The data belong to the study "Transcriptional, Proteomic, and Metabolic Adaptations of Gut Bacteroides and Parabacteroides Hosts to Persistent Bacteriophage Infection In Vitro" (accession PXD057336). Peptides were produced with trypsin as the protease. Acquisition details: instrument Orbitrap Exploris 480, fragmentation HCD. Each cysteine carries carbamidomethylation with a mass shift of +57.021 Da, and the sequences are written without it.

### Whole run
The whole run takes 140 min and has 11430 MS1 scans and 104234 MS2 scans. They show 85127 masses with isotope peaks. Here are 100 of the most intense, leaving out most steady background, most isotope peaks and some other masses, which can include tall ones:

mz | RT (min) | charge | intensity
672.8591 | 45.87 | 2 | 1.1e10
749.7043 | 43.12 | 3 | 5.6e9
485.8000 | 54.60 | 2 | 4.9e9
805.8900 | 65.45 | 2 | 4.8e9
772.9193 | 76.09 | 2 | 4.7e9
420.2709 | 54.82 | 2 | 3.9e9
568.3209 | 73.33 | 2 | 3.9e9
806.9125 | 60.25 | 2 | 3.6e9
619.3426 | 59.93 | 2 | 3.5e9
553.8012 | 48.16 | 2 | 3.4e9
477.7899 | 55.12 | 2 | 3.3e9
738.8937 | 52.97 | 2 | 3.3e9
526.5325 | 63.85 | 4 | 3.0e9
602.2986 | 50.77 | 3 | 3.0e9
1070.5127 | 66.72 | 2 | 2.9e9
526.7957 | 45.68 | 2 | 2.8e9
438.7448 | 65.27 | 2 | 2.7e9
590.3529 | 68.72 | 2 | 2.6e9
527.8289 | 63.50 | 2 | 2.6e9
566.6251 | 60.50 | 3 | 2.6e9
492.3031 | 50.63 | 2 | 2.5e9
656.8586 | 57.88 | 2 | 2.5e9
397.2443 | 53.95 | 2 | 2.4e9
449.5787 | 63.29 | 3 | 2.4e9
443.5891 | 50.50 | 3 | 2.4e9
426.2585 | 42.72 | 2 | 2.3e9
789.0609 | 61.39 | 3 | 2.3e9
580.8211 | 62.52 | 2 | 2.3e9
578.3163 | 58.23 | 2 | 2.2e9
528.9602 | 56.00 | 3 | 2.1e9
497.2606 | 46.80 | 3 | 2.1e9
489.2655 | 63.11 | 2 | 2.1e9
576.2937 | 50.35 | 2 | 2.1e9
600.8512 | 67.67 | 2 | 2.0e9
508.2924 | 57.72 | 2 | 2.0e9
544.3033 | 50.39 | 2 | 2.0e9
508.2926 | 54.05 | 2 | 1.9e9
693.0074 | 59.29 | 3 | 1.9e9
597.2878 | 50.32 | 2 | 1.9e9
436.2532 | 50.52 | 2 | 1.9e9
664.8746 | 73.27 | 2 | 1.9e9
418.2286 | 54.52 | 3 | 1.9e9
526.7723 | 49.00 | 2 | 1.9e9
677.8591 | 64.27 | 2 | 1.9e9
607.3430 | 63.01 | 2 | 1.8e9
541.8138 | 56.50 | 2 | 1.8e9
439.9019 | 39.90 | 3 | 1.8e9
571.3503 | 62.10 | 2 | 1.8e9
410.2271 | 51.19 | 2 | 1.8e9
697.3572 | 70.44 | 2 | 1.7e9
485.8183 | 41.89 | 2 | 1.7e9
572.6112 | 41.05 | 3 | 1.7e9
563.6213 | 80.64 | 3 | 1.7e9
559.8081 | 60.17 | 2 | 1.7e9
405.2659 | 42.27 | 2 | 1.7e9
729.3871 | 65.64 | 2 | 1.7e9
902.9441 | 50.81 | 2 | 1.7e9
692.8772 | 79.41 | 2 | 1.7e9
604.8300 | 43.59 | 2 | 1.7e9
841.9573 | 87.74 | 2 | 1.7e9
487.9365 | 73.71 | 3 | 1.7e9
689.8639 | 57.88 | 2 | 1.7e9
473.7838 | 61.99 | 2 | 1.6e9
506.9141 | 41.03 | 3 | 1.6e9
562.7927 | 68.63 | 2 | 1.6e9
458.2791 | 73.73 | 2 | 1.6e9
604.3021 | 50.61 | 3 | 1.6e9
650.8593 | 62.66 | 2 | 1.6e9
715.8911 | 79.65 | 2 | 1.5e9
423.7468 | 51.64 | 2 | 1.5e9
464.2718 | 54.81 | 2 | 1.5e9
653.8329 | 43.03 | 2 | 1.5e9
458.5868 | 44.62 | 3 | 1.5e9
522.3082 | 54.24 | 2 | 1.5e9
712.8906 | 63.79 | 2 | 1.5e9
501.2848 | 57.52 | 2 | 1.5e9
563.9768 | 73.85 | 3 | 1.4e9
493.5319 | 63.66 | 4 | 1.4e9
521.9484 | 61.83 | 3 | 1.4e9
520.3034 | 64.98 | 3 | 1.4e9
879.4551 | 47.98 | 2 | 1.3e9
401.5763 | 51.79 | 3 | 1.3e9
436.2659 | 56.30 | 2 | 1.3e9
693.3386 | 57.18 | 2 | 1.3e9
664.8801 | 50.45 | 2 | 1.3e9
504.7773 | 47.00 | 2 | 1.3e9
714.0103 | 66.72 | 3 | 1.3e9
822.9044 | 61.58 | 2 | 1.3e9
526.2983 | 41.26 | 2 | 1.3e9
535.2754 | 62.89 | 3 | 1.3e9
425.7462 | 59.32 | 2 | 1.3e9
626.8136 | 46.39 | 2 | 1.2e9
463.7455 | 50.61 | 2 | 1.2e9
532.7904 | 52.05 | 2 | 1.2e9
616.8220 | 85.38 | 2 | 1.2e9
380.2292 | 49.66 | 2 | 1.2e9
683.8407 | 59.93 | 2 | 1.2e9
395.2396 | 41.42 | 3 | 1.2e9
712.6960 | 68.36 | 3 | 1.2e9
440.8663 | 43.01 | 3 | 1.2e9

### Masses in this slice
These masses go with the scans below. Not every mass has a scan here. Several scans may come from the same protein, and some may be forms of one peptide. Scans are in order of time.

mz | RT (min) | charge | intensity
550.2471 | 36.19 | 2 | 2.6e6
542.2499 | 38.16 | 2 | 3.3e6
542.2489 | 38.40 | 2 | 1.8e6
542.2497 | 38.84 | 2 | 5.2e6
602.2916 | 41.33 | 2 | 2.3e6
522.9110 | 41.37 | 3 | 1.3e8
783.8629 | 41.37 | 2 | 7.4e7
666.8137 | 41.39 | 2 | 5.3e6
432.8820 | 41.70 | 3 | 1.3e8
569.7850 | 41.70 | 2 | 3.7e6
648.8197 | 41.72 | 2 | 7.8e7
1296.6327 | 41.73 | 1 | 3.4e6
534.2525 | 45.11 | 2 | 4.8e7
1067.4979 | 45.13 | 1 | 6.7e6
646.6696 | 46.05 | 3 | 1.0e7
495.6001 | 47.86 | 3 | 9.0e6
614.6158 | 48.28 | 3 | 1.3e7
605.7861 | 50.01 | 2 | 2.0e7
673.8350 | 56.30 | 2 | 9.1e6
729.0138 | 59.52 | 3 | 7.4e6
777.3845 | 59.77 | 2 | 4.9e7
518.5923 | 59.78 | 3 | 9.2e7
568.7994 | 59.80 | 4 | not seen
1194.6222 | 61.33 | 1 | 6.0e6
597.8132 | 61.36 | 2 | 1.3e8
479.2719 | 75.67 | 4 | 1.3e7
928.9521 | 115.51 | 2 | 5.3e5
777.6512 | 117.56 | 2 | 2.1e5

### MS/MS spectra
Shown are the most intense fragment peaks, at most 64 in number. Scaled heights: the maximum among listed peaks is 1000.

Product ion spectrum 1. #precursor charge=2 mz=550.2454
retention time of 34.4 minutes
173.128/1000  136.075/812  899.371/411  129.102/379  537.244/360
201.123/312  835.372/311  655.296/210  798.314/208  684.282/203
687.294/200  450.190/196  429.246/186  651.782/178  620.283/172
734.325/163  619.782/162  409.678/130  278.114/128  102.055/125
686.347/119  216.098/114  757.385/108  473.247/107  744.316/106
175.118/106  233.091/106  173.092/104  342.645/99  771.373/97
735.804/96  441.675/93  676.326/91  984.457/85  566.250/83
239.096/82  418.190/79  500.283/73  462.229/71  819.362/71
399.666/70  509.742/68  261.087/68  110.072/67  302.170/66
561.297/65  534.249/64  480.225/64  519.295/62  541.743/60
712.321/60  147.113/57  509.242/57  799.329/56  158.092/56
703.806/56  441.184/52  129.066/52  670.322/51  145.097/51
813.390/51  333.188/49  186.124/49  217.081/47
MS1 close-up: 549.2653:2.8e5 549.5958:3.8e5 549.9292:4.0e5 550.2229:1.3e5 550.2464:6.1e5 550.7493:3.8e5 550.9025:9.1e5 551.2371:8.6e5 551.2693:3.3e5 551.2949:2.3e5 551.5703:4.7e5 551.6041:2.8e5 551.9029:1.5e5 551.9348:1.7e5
Assignments: 173.13 = a2, 899.37 = y8, 537.24 = y5, 201.12 = b2, 835.37 = y8-64, 798.31 = y7, 684.28 = y6, 450.19 = y8^2+, 620.28 = y6-64, 734.33 = y7-64, 216.10 = internal GGT, 473.25 = y5-64, 175.12 = y1, 342.65 = y6^2+, 441.68 = y8-17^2+, 418.19 = y8-64^2+, 399.67 = y7^2+, 302.17 = b3, 480.23 = y4, 158.09 = y1-17, 441.18 = y8-18^2+
Rank 1: SITNM[Oxidation]GGTM[Oxidation]R [very high]
Further peaks fit a co-eluting peptide: YNAGNM[Oxidation]GNHDVETGR, 3+, precursor 550.90. Ions: 278.11 = b2, 333.19 = y3, 462.23 = y4, 561.30 = y5, 676.33 = y6, 813.39 = y7, 984.46 = y9

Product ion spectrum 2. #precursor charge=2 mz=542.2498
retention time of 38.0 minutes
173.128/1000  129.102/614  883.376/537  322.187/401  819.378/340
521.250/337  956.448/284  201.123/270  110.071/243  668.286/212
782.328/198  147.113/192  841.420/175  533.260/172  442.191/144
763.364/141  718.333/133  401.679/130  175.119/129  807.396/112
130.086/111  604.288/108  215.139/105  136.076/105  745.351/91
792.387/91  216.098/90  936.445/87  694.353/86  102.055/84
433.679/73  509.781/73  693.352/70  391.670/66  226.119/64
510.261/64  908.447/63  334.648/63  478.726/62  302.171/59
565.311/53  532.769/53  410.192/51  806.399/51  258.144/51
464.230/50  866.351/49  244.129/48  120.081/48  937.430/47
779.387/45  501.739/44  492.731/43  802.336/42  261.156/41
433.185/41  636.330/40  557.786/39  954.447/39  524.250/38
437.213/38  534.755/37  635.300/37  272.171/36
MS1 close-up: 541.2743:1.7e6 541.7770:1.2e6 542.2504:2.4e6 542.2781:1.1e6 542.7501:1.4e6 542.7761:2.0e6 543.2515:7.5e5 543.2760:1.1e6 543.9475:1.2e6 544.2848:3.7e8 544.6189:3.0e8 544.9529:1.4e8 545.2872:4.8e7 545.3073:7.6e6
Compared with scan 1, the neutral mass is about 15.99 Da lighter. Recurring here: scan 1's b2, b3 and y1. Shifted by that mass, divided by the ion's charge: scan 1's y4 to 464.23, y5 to 521.25, y6 to 668.29, y6^2+ to 334.65, y7 to 782.33.
Assignments: 173.13 = a2, 883.38 = y8, 819.38 = y8-64, 521.25 = y5, 201.12 = b2, 668.29 = y6, 782.33 = y7, 442.19 = y8^2+, 718.33 = y7-64, 175.12 = y1, 604.29 = y6-64, 216.10 = internal GGT, 433.68 = y8-17^2+, 391.67 = y7^2+, 334.65 = y6^2+, 302.17 = b3, 410.19 = y8-64^2+, 464.23 = y4, 866.35 = y8-17, 433.19 = y8-18^2+
Rank 1: SITNM[Oxidation]GGTMR [very high]

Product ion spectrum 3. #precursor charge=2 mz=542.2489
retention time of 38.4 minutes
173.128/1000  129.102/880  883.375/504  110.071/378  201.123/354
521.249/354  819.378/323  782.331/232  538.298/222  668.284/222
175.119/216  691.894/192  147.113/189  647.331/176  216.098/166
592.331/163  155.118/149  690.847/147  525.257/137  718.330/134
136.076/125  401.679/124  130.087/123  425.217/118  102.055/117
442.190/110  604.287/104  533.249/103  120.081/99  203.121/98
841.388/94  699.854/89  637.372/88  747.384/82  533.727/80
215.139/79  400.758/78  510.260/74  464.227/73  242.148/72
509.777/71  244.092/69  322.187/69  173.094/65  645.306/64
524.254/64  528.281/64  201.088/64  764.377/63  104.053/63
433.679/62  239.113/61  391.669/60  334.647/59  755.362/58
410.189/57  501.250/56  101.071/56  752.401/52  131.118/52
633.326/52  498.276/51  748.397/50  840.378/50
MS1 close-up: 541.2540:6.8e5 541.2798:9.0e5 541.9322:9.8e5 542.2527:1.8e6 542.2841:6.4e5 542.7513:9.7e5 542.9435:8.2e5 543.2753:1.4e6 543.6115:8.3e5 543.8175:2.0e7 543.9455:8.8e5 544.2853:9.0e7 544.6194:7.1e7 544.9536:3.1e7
The same precursor as scan 2 and at about the same time. The peaks in common include scan 2's y4, y5, y6, y6^2+, y7, y7^2+, y8 and y8^2+.
Assignments: 173.13 = a2, 883.38 = y8, 201.12 = b2, 521.25 = y5, 819.38 = y8-64, 782.33 = y7, 668.28 = y6, 175.12 = y1, 216.10 = internal GGT, 718.33 = y7-64, 442.19 = y8^2+, 604.29 = y6-64, 533.25 = precursor-18^2+, 464.23 = y4, 104.05 = immonium M, 433.68 = y8-17^2+, 391.67 = y7^2+, 334.65 = y6^2+, 410.19 = y8-64^2+
Rank 1: SITNM[Oxidation]GGTMR [very high]

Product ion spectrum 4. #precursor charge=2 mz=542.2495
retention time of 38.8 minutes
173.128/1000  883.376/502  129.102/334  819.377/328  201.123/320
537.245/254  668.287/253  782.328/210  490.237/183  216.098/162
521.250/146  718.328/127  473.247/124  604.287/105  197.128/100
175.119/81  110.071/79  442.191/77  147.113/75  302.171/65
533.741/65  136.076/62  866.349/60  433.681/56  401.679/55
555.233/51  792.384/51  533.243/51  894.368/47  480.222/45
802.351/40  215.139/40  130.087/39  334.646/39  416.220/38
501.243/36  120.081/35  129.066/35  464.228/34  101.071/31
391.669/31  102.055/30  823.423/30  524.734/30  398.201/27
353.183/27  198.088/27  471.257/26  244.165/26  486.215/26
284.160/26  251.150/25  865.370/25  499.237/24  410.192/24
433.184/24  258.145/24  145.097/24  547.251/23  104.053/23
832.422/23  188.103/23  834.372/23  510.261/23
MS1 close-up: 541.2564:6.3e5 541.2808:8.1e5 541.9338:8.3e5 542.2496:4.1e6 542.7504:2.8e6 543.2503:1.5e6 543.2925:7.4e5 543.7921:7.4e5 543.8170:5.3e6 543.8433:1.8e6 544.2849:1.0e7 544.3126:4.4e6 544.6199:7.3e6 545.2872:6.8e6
The same precursor as scan 2. A modification may sit on another residue here, which would move the fragments between the two sites. Shared peaks include that scan's b3, y1, y6, y6^2+, y7, y7^2+, y8 and y8^2+.
Assignments: 173.13 = a2, 883.38 = y8, 819.38 = y8-64, 201.12 = b2, 537.25 = y5, 668.29 = y6, 782.33 = y7, 216.10 = internal TN, 718.33 = y7-64, 473.25 = y5-64, 604.29 = y6-64, 197.13 = internal IT-18, 175.12 = y1, 442.19 = y8^2+, 302.17 = b3, 533.74 = precursor-17^2+, 866.35 = y8-17, 433.68 = y8-17^2+, 533.24 = precursor-18^2+, 480.22 = y4, 215.14 = internal IT, 334.65 = y6^2+, 391.67 = y7^2+, 398.20 = b4-18, 198.09 = internal TN-18, 284.16 = b3-18, 865.37 = y8-18, 410.19 = y8-64^2+, 433.18 = y8-18^2+, 547.25 = b5, 104.05 = immonium M, 188.10 = internal TN-28
Rank 1: SITNMGGTM[Oxidation]R [moderate]; SITNM[Oxidation]GGTMR [very low]

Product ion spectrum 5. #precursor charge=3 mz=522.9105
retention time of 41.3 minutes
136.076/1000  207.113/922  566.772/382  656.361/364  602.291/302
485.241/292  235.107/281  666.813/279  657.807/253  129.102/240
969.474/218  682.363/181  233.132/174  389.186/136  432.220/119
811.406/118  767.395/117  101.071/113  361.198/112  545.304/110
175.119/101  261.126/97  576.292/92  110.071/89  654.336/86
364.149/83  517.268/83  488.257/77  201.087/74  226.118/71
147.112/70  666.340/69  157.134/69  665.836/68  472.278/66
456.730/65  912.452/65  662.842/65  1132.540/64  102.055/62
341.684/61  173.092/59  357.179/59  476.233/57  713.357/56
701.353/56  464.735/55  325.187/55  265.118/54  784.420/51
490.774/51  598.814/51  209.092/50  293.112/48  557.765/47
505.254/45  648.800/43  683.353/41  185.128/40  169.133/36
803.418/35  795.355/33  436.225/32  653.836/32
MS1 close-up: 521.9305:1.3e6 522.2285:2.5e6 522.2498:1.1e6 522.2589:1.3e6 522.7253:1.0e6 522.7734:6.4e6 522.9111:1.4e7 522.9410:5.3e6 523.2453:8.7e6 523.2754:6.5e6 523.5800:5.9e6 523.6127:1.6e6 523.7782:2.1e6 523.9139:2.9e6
Assignments: 136.08 = immonium Y, 207.11 = a2, 566.77 = y9^2+, 602.29 = y10^2+, 485.24 = y8^2+, 235.11 = b2, 666.81 = y11^2+, 657.81 = y11-18^2+, 969.47 = y8, 682.36 = y5, 432.22 = y3, 811.41 = y6, 101.07 = immonium Q, 545.30 = y4, 175.12 = y1, 110.07 = immonium H, 364.15 = b3, 201.09 = internal EA, 456.73 = y7^2+, 912.45 = y7, 1132.54 = y9, 102.06 = immonium E, 341.68 = y5^2+, 173.09 = internal EA-28, 476.23 = y8-18^2+, 265.12 = internal YE-28, 293.11 = internal YE, 557.77 = y9-18^2+
Rank 1: AYEAYGTEHIQER [very high]
Further peaks fit a co-eluting peptide: M[Oxidation]LQPSPVEK, 2+, precursor 522.77. Ions: 147.11 = y1, 261.13 = b2, 389.19 = b3, 472.28 = y4, 656.36 = y6, 784.42 = y7

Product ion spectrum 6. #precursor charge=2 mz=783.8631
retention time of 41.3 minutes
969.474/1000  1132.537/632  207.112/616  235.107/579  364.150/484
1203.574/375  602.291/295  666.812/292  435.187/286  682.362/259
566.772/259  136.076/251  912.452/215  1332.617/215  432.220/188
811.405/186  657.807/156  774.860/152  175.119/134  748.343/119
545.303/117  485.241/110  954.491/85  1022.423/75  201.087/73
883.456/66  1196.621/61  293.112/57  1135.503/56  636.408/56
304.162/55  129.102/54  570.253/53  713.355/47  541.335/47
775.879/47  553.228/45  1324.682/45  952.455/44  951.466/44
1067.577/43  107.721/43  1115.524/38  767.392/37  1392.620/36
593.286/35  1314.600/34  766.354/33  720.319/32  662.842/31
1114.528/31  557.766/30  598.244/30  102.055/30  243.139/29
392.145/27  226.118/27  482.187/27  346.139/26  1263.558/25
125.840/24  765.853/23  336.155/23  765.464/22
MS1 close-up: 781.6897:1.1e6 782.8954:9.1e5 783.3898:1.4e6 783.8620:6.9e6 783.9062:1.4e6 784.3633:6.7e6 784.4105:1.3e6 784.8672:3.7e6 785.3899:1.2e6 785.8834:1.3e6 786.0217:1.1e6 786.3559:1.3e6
Same neutral mass as scan 5, in a different charge state and at about the same time. Shared peaks include that scan's y6, y7, y8, y8^2+, y9, y9^2+, y10^2+ and y11^2+.
Assignments: 969.47 = y8, 1132.54 = y9, 207.11 = a2, 235.11 = b2, 364.15 = b3, 1203.57 = y10, 602.29 = y10^2+, 666.81 = y11^2+, 435.19 = b4, 682.36 = y5, 566.77 = y9^2+, 136.08 = immonium Y, 912.45 = y7, 1332.62 = y11, 432.22 = y3, 811.41 = y6, 657.81 = y11-18^2+, 774.86 = precursor-18^2+, 175.12 = y1, 748.34 = y12^2+, 545.30 = y4, 485.24 = y8^2+, 1022.42 = b9, 201.09 = internal EA, 293.11 = internal YE, 1135.50 = b10, 304.16 = y2, 570.25 = a5, 952.46 = y8-17, 951.47 = y8-18, 1115.52 = y9-18 iso1, 593.29 = y10-18^2+, 1314.60 = y11-18, 1114.53 = y9-18, 557.77 = y9-18^2+, 598.24 = b5, 102.06 = immonium E, 346.14 = b3-18, 1263.56 = b11, 336.16 = a3
Rank 1: AYEAYGTEHIQER [very high]

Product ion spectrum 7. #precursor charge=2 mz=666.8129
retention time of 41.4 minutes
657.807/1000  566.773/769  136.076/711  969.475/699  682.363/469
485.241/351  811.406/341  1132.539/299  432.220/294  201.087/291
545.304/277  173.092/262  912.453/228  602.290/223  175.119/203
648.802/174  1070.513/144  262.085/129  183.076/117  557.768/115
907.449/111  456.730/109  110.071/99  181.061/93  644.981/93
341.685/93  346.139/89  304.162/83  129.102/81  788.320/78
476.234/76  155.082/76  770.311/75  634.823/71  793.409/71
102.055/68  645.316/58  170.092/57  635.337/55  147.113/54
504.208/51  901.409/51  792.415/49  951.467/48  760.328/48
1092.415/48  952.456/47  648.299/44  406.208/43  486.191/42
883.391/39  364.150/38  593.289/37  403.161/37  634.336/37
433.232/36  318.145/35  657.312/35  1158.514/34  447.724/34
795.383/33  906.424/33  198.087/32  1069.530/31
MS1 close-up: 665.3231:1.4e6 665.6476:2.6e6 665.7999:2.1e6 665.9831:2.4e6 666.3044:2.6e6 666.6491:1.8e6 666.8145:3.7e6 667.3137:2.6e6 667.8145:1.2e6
Compared with scan 5, this peptide measures about 234.10 Da lighter. Shared peaks include that scan's y6, y7, y7^2+, y8, y8^2+, y9, y9^2+ and y10^2+.
Assignments: 657.81 = precursor-18^2+, 566.77 = y9^2+, 136.08 = immonium Y, 969.48 = y8, 682.36 = y5, 485.24 = y8^2+, 811.41 = y6, 1132.54 = y9, 432.22 = y3, 201.09 = b2, 545.30 = y4, 173.09 = a2, 912.45 = y7, 602.29 = y10^2+, 175.12 = y1, 183.08 = b2-18, 557.77 = y9-18^2+, 456.73 = y7^2+, 110.07 = immonium H, 341.69 = y5^2+, 346.14 = b3-18, 304.16 = y2, 788.32 = b7, 476.23 = y8-18^2+, 770.31 = b7-18, 102.06 = a1, 504.21 = b5-18, 901.41 = b8, 951.47 = y8-18, 760.33 = a7, 952.46 = y8-17, 406.21 = y6^2+, 883.39 = b8-18, 364.15 = b3, 593.29 = y10-18^2+, 403.16 = b4-18, 1158.51 = b10, 447.72 = y7-18^2+
Rank 1: EAYGTEHIQER [very high]

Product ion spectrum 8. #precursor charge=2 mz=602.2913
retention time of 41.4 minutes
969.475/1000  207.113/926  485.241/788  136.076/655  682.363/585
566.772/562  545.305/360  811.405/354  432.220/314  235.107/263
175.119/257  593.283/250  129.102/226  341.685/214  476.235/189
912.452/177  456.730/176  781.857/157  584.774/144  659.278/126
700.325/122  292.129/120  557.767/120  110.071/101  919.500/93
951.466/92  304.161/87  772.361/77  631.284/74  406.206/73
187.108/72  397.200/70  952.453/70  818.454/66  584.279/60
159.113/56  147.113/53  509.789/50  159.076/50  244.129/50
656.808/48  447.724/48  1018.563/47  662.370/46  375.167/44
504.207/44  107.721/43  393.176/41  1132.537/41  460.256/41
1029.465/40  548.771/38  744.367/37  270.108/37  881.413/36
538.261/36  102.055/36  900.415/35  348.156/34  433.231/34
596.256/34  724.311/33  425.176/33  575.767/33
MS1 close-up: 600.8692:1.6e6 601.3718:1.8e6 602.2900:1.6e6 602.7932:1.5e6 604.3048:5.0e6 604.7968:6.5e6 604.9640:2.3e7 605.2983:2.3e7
Relative to scan 7, the neutral mass is about 129.04 Da lighter. The peaks in common include that scan's y6, y6^2+, y7, y7^2+, y8, y8^2+, y9 and y9^2+. Shifted by that mass: scan 7's b3 to 235.11 (b2 here), b7 to 659.28 (b6 here), b8 to 772.36 (b7 here), b10 to 1029.47 (b9 here).
Assignments: 969.48 = y8, 207.11 = a2, 485.24 = y8^2+, 136.08 = immonium Y, 682.36 = y5, 566.77 = y9^2+, 545.31 = y4, 811.41 = y6, 432.22 = y3, 235.11 = b2, 175.12 = y1, 593.28 = precursor-18^2+, 341.69 = y5^2+, 476.24 = y8-18^2+, 912.45 = y7, 456.73 = y7^2+, 659.28 = b6, 292.13 = b3, 557.77 = y9-18^2+, 110.07 = immonium H, 951.47 = y8-18, 304.16 = y2, 772.36 = b7, 631.28 = a6, 406.21 = y6^2+, 397.20 = y6-18^2+, 952.45 = y8-17, 159.08 = internal GT, 447.72 = y7-18^2+, 375.17 = b4-18, 504.21 = b5-18, 393.18 = b4, 1132.54 = y9, 1029.47 = b9, 744.37 = a7, 102.06 = immonium E, 900.42 = b8, 425.18 = internal GTEH
Rank 1: AYGTEHIQER [very high]

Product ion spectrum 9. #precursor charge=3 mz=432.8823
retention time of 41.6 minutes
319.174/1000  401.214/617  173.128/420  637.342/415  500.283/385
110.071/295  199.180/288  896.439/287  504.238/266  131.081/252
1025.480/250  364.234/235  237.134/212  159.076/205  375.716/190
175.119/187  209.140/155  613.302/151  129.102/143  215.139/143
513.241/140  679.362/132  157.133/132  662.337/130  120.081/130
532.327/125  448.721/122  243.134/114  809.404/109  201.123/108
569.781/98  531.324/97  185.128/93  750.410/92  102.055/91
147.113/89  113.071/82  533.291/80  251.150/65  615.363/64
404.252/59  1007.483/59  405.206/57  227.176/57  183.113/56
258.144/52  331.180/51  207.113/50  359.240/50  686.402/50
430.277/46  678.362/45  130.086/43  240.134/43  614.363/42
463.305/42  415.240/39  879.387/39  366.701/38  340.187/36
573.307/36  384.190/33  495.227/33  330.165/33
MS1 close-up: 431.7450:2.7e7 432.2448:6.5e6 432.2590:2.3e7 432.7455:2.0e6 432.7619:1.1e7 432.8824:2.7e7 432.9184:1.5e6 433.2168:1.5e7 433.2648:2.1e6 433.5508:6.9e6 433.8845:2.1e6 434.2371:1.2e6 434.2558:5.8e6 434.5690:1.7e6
Assignments: 896.44 = y7, 504.24 = y8-18^2+, 131.08 = a2, 1025.48 = y8, 159.08 = b2, 613.30 = y10^2+, 129.10 = y1-18, 513.24 = y8^2+, 662.34 = y5, 120.08 = immonium F, 448.72 = y7^2+, 809.40 = y6, 569.78 = y9^2+, 102.06 = immonium E, 147.11 = y1, 533.29 = y4, 404.25 = y3, 405.21 = y6^2+, 258.14 = y2-18, 130.09 = y1-17, 330.17 = internal SIE
Rank 1: ASIESFEEKEK [very high]
Further peaks fit a co-eluting peptide: LLHVPER, 2+, precursor 432.26. Ions: 175.12 = y1, 227.18 = b2, 364.23 = b3, 401.21 = y3, 463.31 = b4, 500.28 = y4, 637.34 = y5

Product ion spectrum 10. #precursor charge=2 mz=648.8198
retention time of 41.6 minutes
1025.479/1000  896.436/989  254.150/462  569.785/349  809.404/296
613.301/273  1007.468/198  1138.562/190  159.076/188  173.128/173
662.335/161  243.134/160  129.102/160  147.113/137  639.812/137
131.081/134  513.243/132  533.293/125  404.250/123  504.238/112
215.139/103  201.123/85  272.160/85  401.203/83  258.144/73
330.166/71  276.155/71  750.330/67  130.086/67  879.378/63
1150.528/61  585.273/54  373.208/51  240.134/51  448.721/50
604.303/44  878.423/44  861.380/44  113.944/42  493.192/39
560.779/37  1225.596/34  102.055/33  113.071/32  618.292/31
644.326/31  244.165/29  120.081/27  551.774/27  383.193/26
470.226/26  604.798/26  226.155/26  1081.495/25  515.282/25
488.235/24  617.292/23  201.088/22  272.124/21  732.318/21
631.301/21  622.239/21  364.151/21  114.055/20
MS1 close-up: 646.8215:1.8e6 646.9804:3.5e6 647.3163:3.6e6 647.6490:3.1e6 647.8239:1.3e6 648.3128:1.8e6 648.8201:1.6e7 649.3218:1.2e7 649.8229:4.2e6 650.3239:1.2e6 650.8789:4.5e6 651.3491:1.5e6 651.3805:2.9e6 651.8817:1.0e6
The same neutral mass as scan 9, at another charge and at about the same time. Shared peaks include scan 9's y5, y6, y7, y7^2+, y8, y8^2+, y9^2+ and y10^2+.
Assignments: 1025.48 = y8, 896.44 = y7, 254.15 = b3-18, 569.79 = y9^2+, 809.40 = y6, 613.30 = y10^2+, 1007.47 = y8-18, 1138.56 = y9, 159.08 = b2, 173.13 = internal SI-28, 662.34 = y5, 243.13 = internal IE, 129.10 = y1-18, 147.11 = y1, 639.81 = precursor-18^2+, 131.08 = a2, 513.24 = y8^2+, 533.29 = y4, 404.25 = y3, 504.24 = y8-18^2+, 215.14 = internal IE-28, 201.12 = internal SI, 272.16 = b3, 401.20 = b4, 258.14 = y2-18, 330.17 = internal SIE, 276.16 = y2, 130.09 = y1-17, 1150.53 = b10, 373.21 = a4, 448.72 = y7^2+, 878.42 = y7-18, 493.19 = internal ESFE, 560.78 = y9-18^2+, 1225.60 = y10, 102.06 = immonium E, 644.33 = y5-18, 244.17 = a3, 120.08 = immonium F, 383.19 = b4-18, 470.23 = b5-18, 515.28 = y4-18, 488.24 = b5, 617.29 = b6-18, 364.15 = internal ESF
Rank 1: ASIESFEEKEK [very high]

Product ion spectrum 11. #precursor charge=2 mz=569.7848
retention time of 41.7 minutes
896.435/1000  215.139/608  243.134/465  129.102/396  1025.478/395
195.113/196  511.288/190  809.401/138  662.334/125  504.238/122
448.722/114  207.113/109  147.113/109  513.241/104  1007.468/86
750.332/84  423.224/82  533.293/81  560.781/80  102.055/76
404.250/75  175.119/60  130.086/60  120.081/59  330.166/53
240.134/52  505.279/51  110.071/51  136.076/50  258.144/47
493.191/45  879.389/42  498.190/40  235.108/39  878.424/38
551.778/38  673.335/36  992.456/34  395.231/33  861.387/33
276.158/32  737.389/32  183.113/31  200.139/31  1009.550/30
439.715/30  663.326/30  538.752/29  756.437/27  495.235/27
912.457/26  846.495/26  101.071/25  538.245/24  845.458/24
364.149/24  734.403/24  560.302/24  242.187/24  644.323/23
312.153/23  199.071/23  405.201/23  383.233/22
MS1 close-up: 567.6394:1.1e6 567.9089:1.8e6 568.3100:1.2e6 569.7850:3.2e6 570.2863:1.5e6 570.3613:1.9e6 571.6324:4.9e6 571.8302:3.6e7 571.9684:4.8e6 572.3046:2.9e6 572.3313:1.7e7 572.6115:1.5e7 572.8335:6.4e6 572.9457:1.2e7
Compared with scan 10, this peptide measures about 158.07 Da lighter. The two peak together, so the shorter may have broken off the longer in the ion source. Recurring here: that scan's y3, y4, y5, y6, y7, y7^2+, y8 and y8^2+. Moved by the same mass: that scan's b4 to 243.13 (b2 here), b5 to 330.17 (b3 here), b10 to 992.46 (b8 here).
Assignments: 896.44 = y7, 215.14 = a2, 243.13 = b2, 129.10 = y1-18, 1025.48 = y8, 809.40 = y6, 662.33 = y5, 504.24 = y8-18^2+, 448.72 = y7^2+, 207.11 = internal SF-28, 147.11 = y1, 513.24 = y8^2+, 1007.47 = y8-18, 533.29 = y4, 560.78 = precursor-18^2+, 102.06 = immonium E, 404.25 = y3, 130.09 = y1-17, 120.08 = immonium F, 330.17 = b3, 258.14 = y2-18, 493.19 = internal ESFE, 235.11 = internal SF, 878.42 = y7-18, 992.46 = b8, 276.16 = y2, 439.72 = y7-18^2+, 364.15 = internal ESF, 644.32 = y5-18, 312.15 = b3-18, 405.20 = y6^2+
Rank 1: IESFEEKEK [very high]

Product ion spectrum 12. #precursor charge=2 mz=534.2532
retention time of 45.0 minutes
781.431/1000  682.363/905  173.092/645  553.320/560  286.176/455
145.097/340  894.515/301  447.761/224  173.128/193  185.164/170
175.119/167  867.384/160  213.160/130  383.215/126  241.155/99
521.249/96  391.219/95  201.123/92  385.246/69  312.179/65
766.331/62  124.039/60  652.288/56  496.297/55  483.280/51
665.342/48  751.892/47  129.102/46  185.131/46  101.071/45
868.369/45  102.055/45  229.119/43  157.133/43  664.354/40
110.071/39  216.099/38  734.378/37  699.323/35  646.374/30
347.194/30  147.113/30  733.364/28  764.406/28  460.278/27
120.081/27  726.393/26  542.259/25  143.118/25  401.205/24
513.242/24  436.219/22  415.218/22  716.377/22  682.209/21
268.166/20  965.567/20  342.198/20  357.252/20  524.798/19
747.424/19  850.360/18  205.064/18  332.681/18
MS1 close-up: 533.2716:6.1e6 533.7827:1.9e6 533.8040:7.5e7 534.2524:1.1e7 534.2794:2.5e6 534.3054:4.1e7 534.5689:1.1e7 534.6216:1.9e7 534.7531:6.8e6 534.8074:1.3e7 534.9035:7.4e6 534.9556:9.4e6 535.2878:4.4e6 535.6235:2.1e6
Against scan 3, this peptide measures about 15.99 Da lighter. The peaks in common include that scan's b2, y1 and y5. Shifted by that mass: scan 3's y6 to 652.29, y7 to 766.33, y8 to 867.38.
Assignments: 173.13 = a2, 175.12 = y1, 867.38 = y8, 521.25 = y5, 201.12 = b2, 766.33 = y7, 652.29 = y6, 850.36 = y8-17
Rank 1: SITNMGGTMR [high]
Further peaks fit a co-eluting peptide: TAIVEGLAHR, 2+, precursor 533.80. Ions: 173.09 = b2, 286.18 = b3, 312.18 = y2, 383.22 = y3, 385.25 = b4, 496.30 = y4, 553.32 = y5, 682.36 = y6, 781.43 = y7, 894.52 = y8

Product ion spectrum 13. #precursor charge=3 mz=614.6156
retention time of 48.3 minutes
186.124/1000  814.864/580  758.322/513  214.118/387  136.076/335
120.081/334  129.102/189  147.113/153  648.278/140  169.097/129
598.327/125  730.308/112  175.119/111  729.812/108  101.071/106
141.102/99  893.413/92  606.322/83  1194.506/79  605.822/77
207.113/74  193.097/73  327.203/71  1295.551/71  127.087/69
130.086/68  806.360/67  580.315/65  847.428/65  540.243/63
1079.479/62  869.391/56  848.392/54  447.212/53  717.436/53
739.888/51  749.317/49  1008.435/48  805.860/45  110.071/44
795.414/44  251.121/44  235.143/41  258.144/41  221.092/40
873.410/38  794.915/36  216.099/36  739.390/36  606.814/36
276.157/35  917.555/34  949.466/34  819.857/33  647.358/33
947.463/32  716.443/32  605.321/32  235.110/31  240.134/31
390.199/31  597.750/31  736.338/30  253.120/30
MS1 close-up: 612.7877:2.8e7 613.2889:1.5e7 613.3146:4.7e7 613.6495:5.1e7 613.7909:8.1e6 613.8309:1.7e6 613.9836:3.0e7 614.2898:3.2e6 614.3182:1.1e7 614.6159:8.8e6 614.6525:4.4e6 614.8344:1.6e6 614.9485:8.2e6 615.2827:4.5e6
Assignments: 186.12 = a2, 814.86 = y14^2+, 758.32 = y13^2+, 214.12 = b2, 136.08 = immonium Y, 129.10 = y1-18, 147.11 = y1, 648.28 = y11^2+, 730.31 = y12^2+ iso1, 729.81 = y12^2+, 893.41 = y7, 1194.51 = y10, 193.10 = internal GY-28, 327.20 = b3, 1295.55 = y11, 130.09 = y1-17, 806.36 = y14-18^2+ iso1, 540.24 = y9^2+, 1079.48 = y9, 447.21 = y7^2+, 749.32 = y13-18^2+, 1008.44 = y8, 805.86 = y14-18^2+, 258.14 = y2-18, 221.09 = internal GY, 276.16 = y2, 390.20 = y3
Rank 1: NVLGYTDADSREMNEK [very high]

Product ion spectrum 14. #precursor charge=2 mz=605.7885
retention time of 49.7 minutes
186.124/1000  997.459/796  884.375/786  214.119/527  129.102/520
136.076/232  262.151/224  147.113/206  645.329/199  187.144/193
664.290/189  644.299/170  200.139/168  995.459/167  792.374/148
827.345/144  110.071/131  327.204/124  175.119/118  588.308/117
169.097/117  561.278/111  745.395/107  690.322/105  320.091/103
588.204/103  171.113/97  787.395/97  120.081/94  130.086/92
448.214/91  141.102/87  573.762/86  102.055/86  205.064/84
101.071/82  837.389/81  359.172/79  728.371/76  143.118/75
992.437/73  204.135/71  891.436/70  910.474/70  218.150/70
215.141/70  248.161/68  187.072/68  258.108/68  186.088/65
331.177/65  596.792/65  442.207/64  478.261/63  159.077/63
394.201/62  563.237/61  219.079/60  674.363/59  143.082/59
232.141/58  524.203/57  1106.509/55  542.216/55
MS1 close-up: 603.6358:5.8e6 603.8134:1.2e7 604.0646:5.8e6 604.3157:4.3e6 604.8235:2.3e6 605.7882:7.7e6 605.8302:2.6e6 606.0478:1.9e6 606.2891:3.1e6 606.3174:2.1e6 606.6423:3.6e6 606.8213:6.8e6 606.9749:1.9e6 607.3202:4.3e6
Relative to scan 13, this peptide measures about 631.26 Da lighter. Shared peaks include scan 13's b2 and b3. Shifted by that mass: scan 13's y7 to 262.15 (y2 here), y9 to 448.21 (y4 here), y10 to 563.24 (y5 here), y11 to 664.29 (y6 here).
Assignments: 186.12 = a2, 997.46 = y9, 884.38 = y8, 214.12 = b2, 136.08 = immonium Y, 262.15 = y2, 664.29 = y6, 827.35 = y7, 327.20 = b3, 175.12 = y1, 171.11 = internal LG, 448.21 = y4, 143.12 = internal LG-28, 187.07 = internal DA, 159.08 = internal DA-28, 563.24 = y5
Rank 1: NVLGYTDADSR [very high]

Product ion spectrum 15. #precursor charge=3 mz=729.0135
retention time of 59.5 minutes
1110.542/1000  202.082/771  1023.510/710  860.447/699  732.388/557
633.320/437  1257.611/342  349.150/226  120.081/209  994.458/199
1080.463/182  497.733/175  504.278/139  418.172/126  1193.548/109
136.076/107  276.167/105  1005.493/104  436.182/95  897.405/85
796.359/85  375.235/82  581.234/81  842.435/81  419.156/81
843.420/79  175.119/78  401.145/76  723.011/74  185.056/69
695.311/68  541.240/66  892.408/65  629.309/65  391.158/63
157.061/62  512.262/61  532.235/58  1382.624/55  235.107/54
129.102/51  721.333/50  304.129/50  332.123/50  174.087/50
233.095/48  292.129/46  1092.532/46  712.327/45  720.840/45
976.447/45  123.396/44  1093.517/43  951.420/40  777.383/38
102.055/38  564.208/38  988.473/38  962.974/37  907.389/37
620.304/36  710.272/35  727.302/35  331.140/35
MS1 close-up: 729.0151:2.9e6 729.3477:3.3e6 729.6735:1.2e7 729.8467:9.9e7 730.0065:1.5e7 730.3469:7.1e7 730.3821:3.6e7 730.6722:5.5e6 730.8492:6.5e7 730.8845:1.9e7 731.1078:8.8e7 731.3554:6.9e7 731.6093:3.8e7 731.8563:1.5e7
Assignments: 1005.49 = y8, 723.01 = precursor-18^3+, 541.24 = b9^2+, 892.41 = y7, 532.24 = b9-18^2+, 129.10 = y1-18, 233.10 = a2, 777.38 = y6, 102.06 = a1, 988.47 = y8-17, 962.97 = y16^2+
Rank 1: EMNEKTPHNVIDIMEEQK [high]
Further peaks fit a co-eluting peptide: SNFSYQVEEVTR, 2+, precursor 729.85. Ions: 175.12 = y1, 202.08 = b2, 276.17 = y2, 349.15 = b3, 375.24 = y3, 436.18 = b4, 504.28 = y4, 633.32 = y5, 727.30 = b6, 732.39 = y6, 860.45 = y7, 1023.51 = y8, 1110.54 = y9, 1257.61 = y10

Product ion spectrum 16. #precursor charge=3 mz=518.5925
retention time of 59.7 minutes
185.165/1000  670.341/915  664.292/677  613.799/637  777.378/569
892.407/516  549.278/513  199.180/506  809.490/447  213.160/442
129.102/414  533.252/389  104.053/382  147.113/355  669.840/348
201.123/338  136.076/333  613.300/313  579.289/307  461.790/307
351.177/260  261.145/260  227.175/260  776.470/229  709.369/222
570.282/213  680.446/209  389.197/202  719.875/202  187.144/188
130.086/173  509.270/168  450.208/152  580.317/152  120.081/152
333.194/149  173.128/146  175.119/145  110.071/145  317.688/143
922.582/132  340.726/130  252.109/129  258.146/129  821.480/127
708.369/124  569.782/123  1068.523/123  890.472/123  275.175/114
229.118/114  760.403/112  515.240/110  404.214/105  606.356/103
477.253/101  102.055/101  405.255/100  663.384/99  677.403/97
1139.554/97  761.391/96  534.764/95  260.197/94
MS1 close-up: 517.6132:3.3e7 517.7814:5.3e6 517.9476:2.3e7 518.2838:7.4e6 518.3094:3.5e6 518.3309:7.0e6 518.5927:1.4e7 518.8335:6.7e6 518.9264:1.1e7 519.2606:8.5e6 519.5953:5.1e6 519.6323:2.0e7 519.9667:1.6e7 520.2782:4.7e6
Assignments: 664.29 = y5, 777.38 = b7, 892.41 = y7, 549.28 = b5, 129.10 = y1-18, 533.25 = y4, 104.05 = immonium M, 147.11 = y1, 351.18 = internal HNV, 389.20 = b7^2+, 130.09 = y1-17, 450.21 = b4, 110.07 = immonium H, 258.15 = y2-17, 890.47 = b8, 275.18 = y2, 515.24 = y4-18, 404.21 = y3, 102.06 = immonium E
Rank 1: TPHNVIDIMEEQK [very high]
Further peaks fit a co-eluting peptide: IIEHLAVLK, 2+, precursor 518.33. Ions: 227.18 = b2, 260.20 = y2, 606.36 = b5, 680.45 = y6, 776.47 = b7, 809.49 = y7

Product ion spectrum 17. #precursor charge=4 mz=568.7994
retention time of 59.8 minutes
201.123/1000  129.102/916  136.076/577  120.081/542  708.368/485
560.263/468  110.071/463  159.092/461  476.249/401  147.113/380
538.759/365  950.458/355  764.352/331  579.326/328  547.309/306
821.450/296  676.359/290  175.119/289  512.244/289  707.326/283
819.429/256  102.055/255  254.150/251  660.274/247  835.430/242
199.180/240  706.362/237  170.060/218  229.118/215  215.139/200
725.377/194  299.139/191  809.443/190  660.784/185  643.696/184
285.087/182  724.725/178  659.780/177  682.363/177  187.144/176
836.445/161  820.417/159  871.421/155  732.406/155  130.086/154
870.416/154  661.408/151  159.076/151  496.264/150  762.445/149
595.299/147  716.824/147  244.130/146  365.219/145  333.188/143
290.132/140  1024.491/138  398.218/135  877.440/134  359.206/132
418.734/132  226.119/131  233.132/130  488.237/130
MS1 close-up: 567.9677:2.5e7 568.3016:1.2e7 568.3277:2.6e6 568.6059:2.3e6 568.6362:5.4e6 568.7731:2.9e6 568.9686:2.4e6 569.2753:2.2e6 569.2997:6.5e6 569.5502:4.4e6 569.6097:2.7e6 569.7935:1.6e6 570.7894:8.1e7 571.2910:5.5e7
Assignments: 201.12 = b2, 129.10 = y1-18, 120.08 = immonium F, 147.11 = y1, 102.06 = immonium E, 254.15 = y8^3+, 130.09 = y1-17, 244.13 = y2-17
Rank 1: SLQKMFMLIGFSEKAGSGVNK [very low]

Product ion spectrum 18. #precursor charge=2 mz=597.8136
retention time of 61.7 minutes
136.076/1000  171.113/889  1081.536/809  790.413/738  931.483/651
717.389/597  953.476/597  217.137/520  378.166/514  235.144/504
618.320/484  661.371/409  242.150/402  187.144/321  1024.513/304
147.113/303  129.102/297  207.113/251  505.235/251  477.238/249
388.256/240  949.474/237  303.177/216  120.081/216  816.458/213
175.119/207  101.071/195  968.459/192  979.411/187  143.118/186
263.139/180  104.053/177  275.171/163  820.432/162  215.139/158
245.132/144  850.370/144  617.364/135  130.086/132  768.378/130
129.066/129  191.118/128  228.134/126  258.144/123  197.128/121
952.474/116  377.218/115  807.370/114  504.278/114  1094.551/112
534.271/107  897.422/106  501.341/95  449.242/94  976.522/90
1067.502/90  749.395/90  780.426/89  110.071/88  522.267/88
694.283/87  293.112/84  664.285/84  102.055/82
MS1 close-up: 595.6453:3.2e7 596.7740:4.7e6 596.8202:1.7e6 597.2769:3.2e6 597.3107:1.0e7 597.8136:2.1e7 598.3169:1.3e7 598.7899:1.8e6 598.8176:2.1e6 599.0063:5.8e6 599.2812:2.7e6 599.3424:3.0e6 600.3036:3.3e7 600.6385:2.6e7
Assignments: 136.08 = immonium Y, 171.11 = b2, 1081.54 = y9, 790.41 = y6, 953.48 = y7, 661.37 = y5, 242.15 = b3, 1024.51 = y8, 147.11 = y1, 129.10 = y1-18, 477.24 = y7^2+, 388.26 = y3, 101.07 = immonium Q, 143.12 = a2, 275.17 = y2, 130.09 = y1-17, 129.07 = internal GA, 258.14 = y2-17, 807.37 = b7, 501.34 = y4, 694.28 = b6, 293.11 = internal YE, 102.06 = immonium E
Rank 1: LGAYECILQK [very high]

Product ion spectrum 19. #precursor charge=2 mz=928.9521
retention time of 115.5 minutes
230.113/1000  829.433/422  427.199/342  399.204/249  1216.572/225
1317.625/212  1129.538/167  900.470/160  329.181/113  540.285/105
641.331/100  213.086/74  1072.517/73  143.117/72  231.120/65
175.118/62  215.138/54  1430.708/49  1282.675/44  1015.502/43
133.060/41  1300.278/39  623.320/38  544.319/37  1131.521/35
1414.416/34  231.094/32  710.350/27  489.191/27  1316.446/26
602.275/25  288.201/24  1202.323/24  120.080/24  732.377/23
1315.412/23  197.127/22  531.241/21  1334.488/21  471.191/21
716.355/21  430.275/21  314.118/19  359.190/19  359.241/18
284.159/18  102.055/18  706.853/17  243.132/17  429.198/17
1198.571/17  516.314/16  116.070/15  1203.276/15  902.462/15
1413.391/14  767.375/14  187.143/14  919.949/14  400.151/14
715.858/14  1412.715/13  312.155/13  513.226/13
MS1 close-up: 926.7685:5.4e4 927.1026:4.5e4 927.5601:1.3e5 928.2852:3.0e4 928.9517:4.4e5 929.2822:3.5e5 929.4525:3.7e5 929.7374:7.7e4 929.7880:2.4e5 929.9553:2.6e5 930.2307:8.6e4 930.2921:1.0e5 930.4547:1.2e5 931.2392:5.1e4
Assignments: none made
Rank 1: unassigned

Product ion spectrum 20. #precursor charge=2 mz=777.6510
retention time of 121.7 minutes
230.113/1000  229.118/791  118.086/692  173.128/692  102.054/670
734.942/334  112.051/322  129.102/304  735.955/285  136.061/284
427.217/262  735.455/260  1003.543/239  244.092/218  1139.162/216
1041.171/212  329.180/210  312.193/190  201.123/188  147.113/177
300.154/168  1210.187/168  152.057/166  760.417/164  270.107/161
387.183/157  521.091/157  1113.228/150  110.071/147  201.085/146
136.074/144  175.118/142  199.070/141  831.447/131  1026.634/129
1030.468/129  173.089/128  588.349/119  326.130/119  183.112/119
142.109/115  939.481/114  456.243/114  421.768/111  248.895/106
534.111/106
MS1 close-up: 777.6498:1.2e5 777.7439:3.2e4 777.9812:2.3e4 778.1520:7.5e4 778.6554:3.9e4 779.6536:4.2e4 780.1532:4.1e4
Assignments: none made
Rank 1: unknown

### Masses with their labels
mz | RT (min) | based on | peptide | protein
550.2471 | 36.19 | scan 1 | SITNM[Oxidation]GGTM[Oxidation]R | pyrG
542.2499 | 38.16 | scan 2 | SITNM[Oxidation]GGTMR | pyrG
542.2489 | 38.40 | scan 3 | SITNM[Oxidation]GGTMR | pyrG
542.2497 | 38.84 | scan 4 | SITNMGGTM[Oxidation]R (site uncertain) | pyrG
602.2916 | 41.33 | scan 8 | AYGTEHIQER | pyrG
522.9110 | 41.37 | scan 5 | AYEAYGTEHIQER | pyrG
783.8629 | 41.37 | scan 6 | AYEAYGTEHIQER | pyrG
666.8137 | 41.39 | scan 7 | EAYGTEHIQER | pyrG
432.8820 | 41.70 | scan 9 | ASIESFEEKEK | pyrG
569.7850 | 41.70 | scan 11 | IESFEEKEK | pyrG
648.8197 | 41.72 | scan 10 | ASIESFEEKEK | pyrG
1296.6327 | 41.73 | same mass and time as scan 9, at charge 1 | ASIESFEEKEK | pyrG
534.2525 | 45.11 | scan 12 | SITNMGGTMR | pyrG
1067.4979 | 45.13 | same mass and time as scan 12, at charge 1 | SITNMGGTMR | pyrG
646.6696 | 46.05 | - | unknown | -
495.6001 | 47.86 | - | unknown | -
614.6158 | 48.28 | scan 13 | NVLGYTDADSREMNEK | pyrG
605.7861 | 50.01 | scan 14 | NVLGYTDADSR | pyrG
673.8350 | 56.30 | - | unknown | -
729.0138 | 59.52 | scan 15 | EMNEKTPHNVIDIMEEQK | pyrG
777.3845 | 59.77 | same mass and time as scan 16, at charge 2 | TPHNVIDIMEEQK | pyrG
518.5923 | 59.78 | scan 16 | TPHNVIDIMEEQK | pyrG
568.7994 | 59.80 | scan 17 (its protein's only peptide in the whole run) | SLQKMFMLIGFSEKAGSGVNK (only a guess) | AAA family ATPase (A0A3L7ZLF6), if the peptide is right (rests on one peptide)
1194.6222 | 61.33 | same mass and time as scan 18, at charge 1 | LGAYECILQK | pyrG
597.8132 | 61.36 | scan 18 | LGAYECILQK | pyrG
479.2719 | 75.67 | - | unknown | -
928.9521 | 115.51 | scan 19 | unknown | -
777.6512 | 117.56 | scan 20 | unknown | -

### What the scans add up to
- Scans 1, 2, 3, 4, 5, 6, 7, 8, 9, 10, 11, 12, 13, 14, 15, 16 and 18: 11 peptides of CTP synthase (pyrG, A0A6N2SFB1, Bacteroides intestinalis). These scans cover residues 397-445, 449-461 and 530-540 of its 543 residues.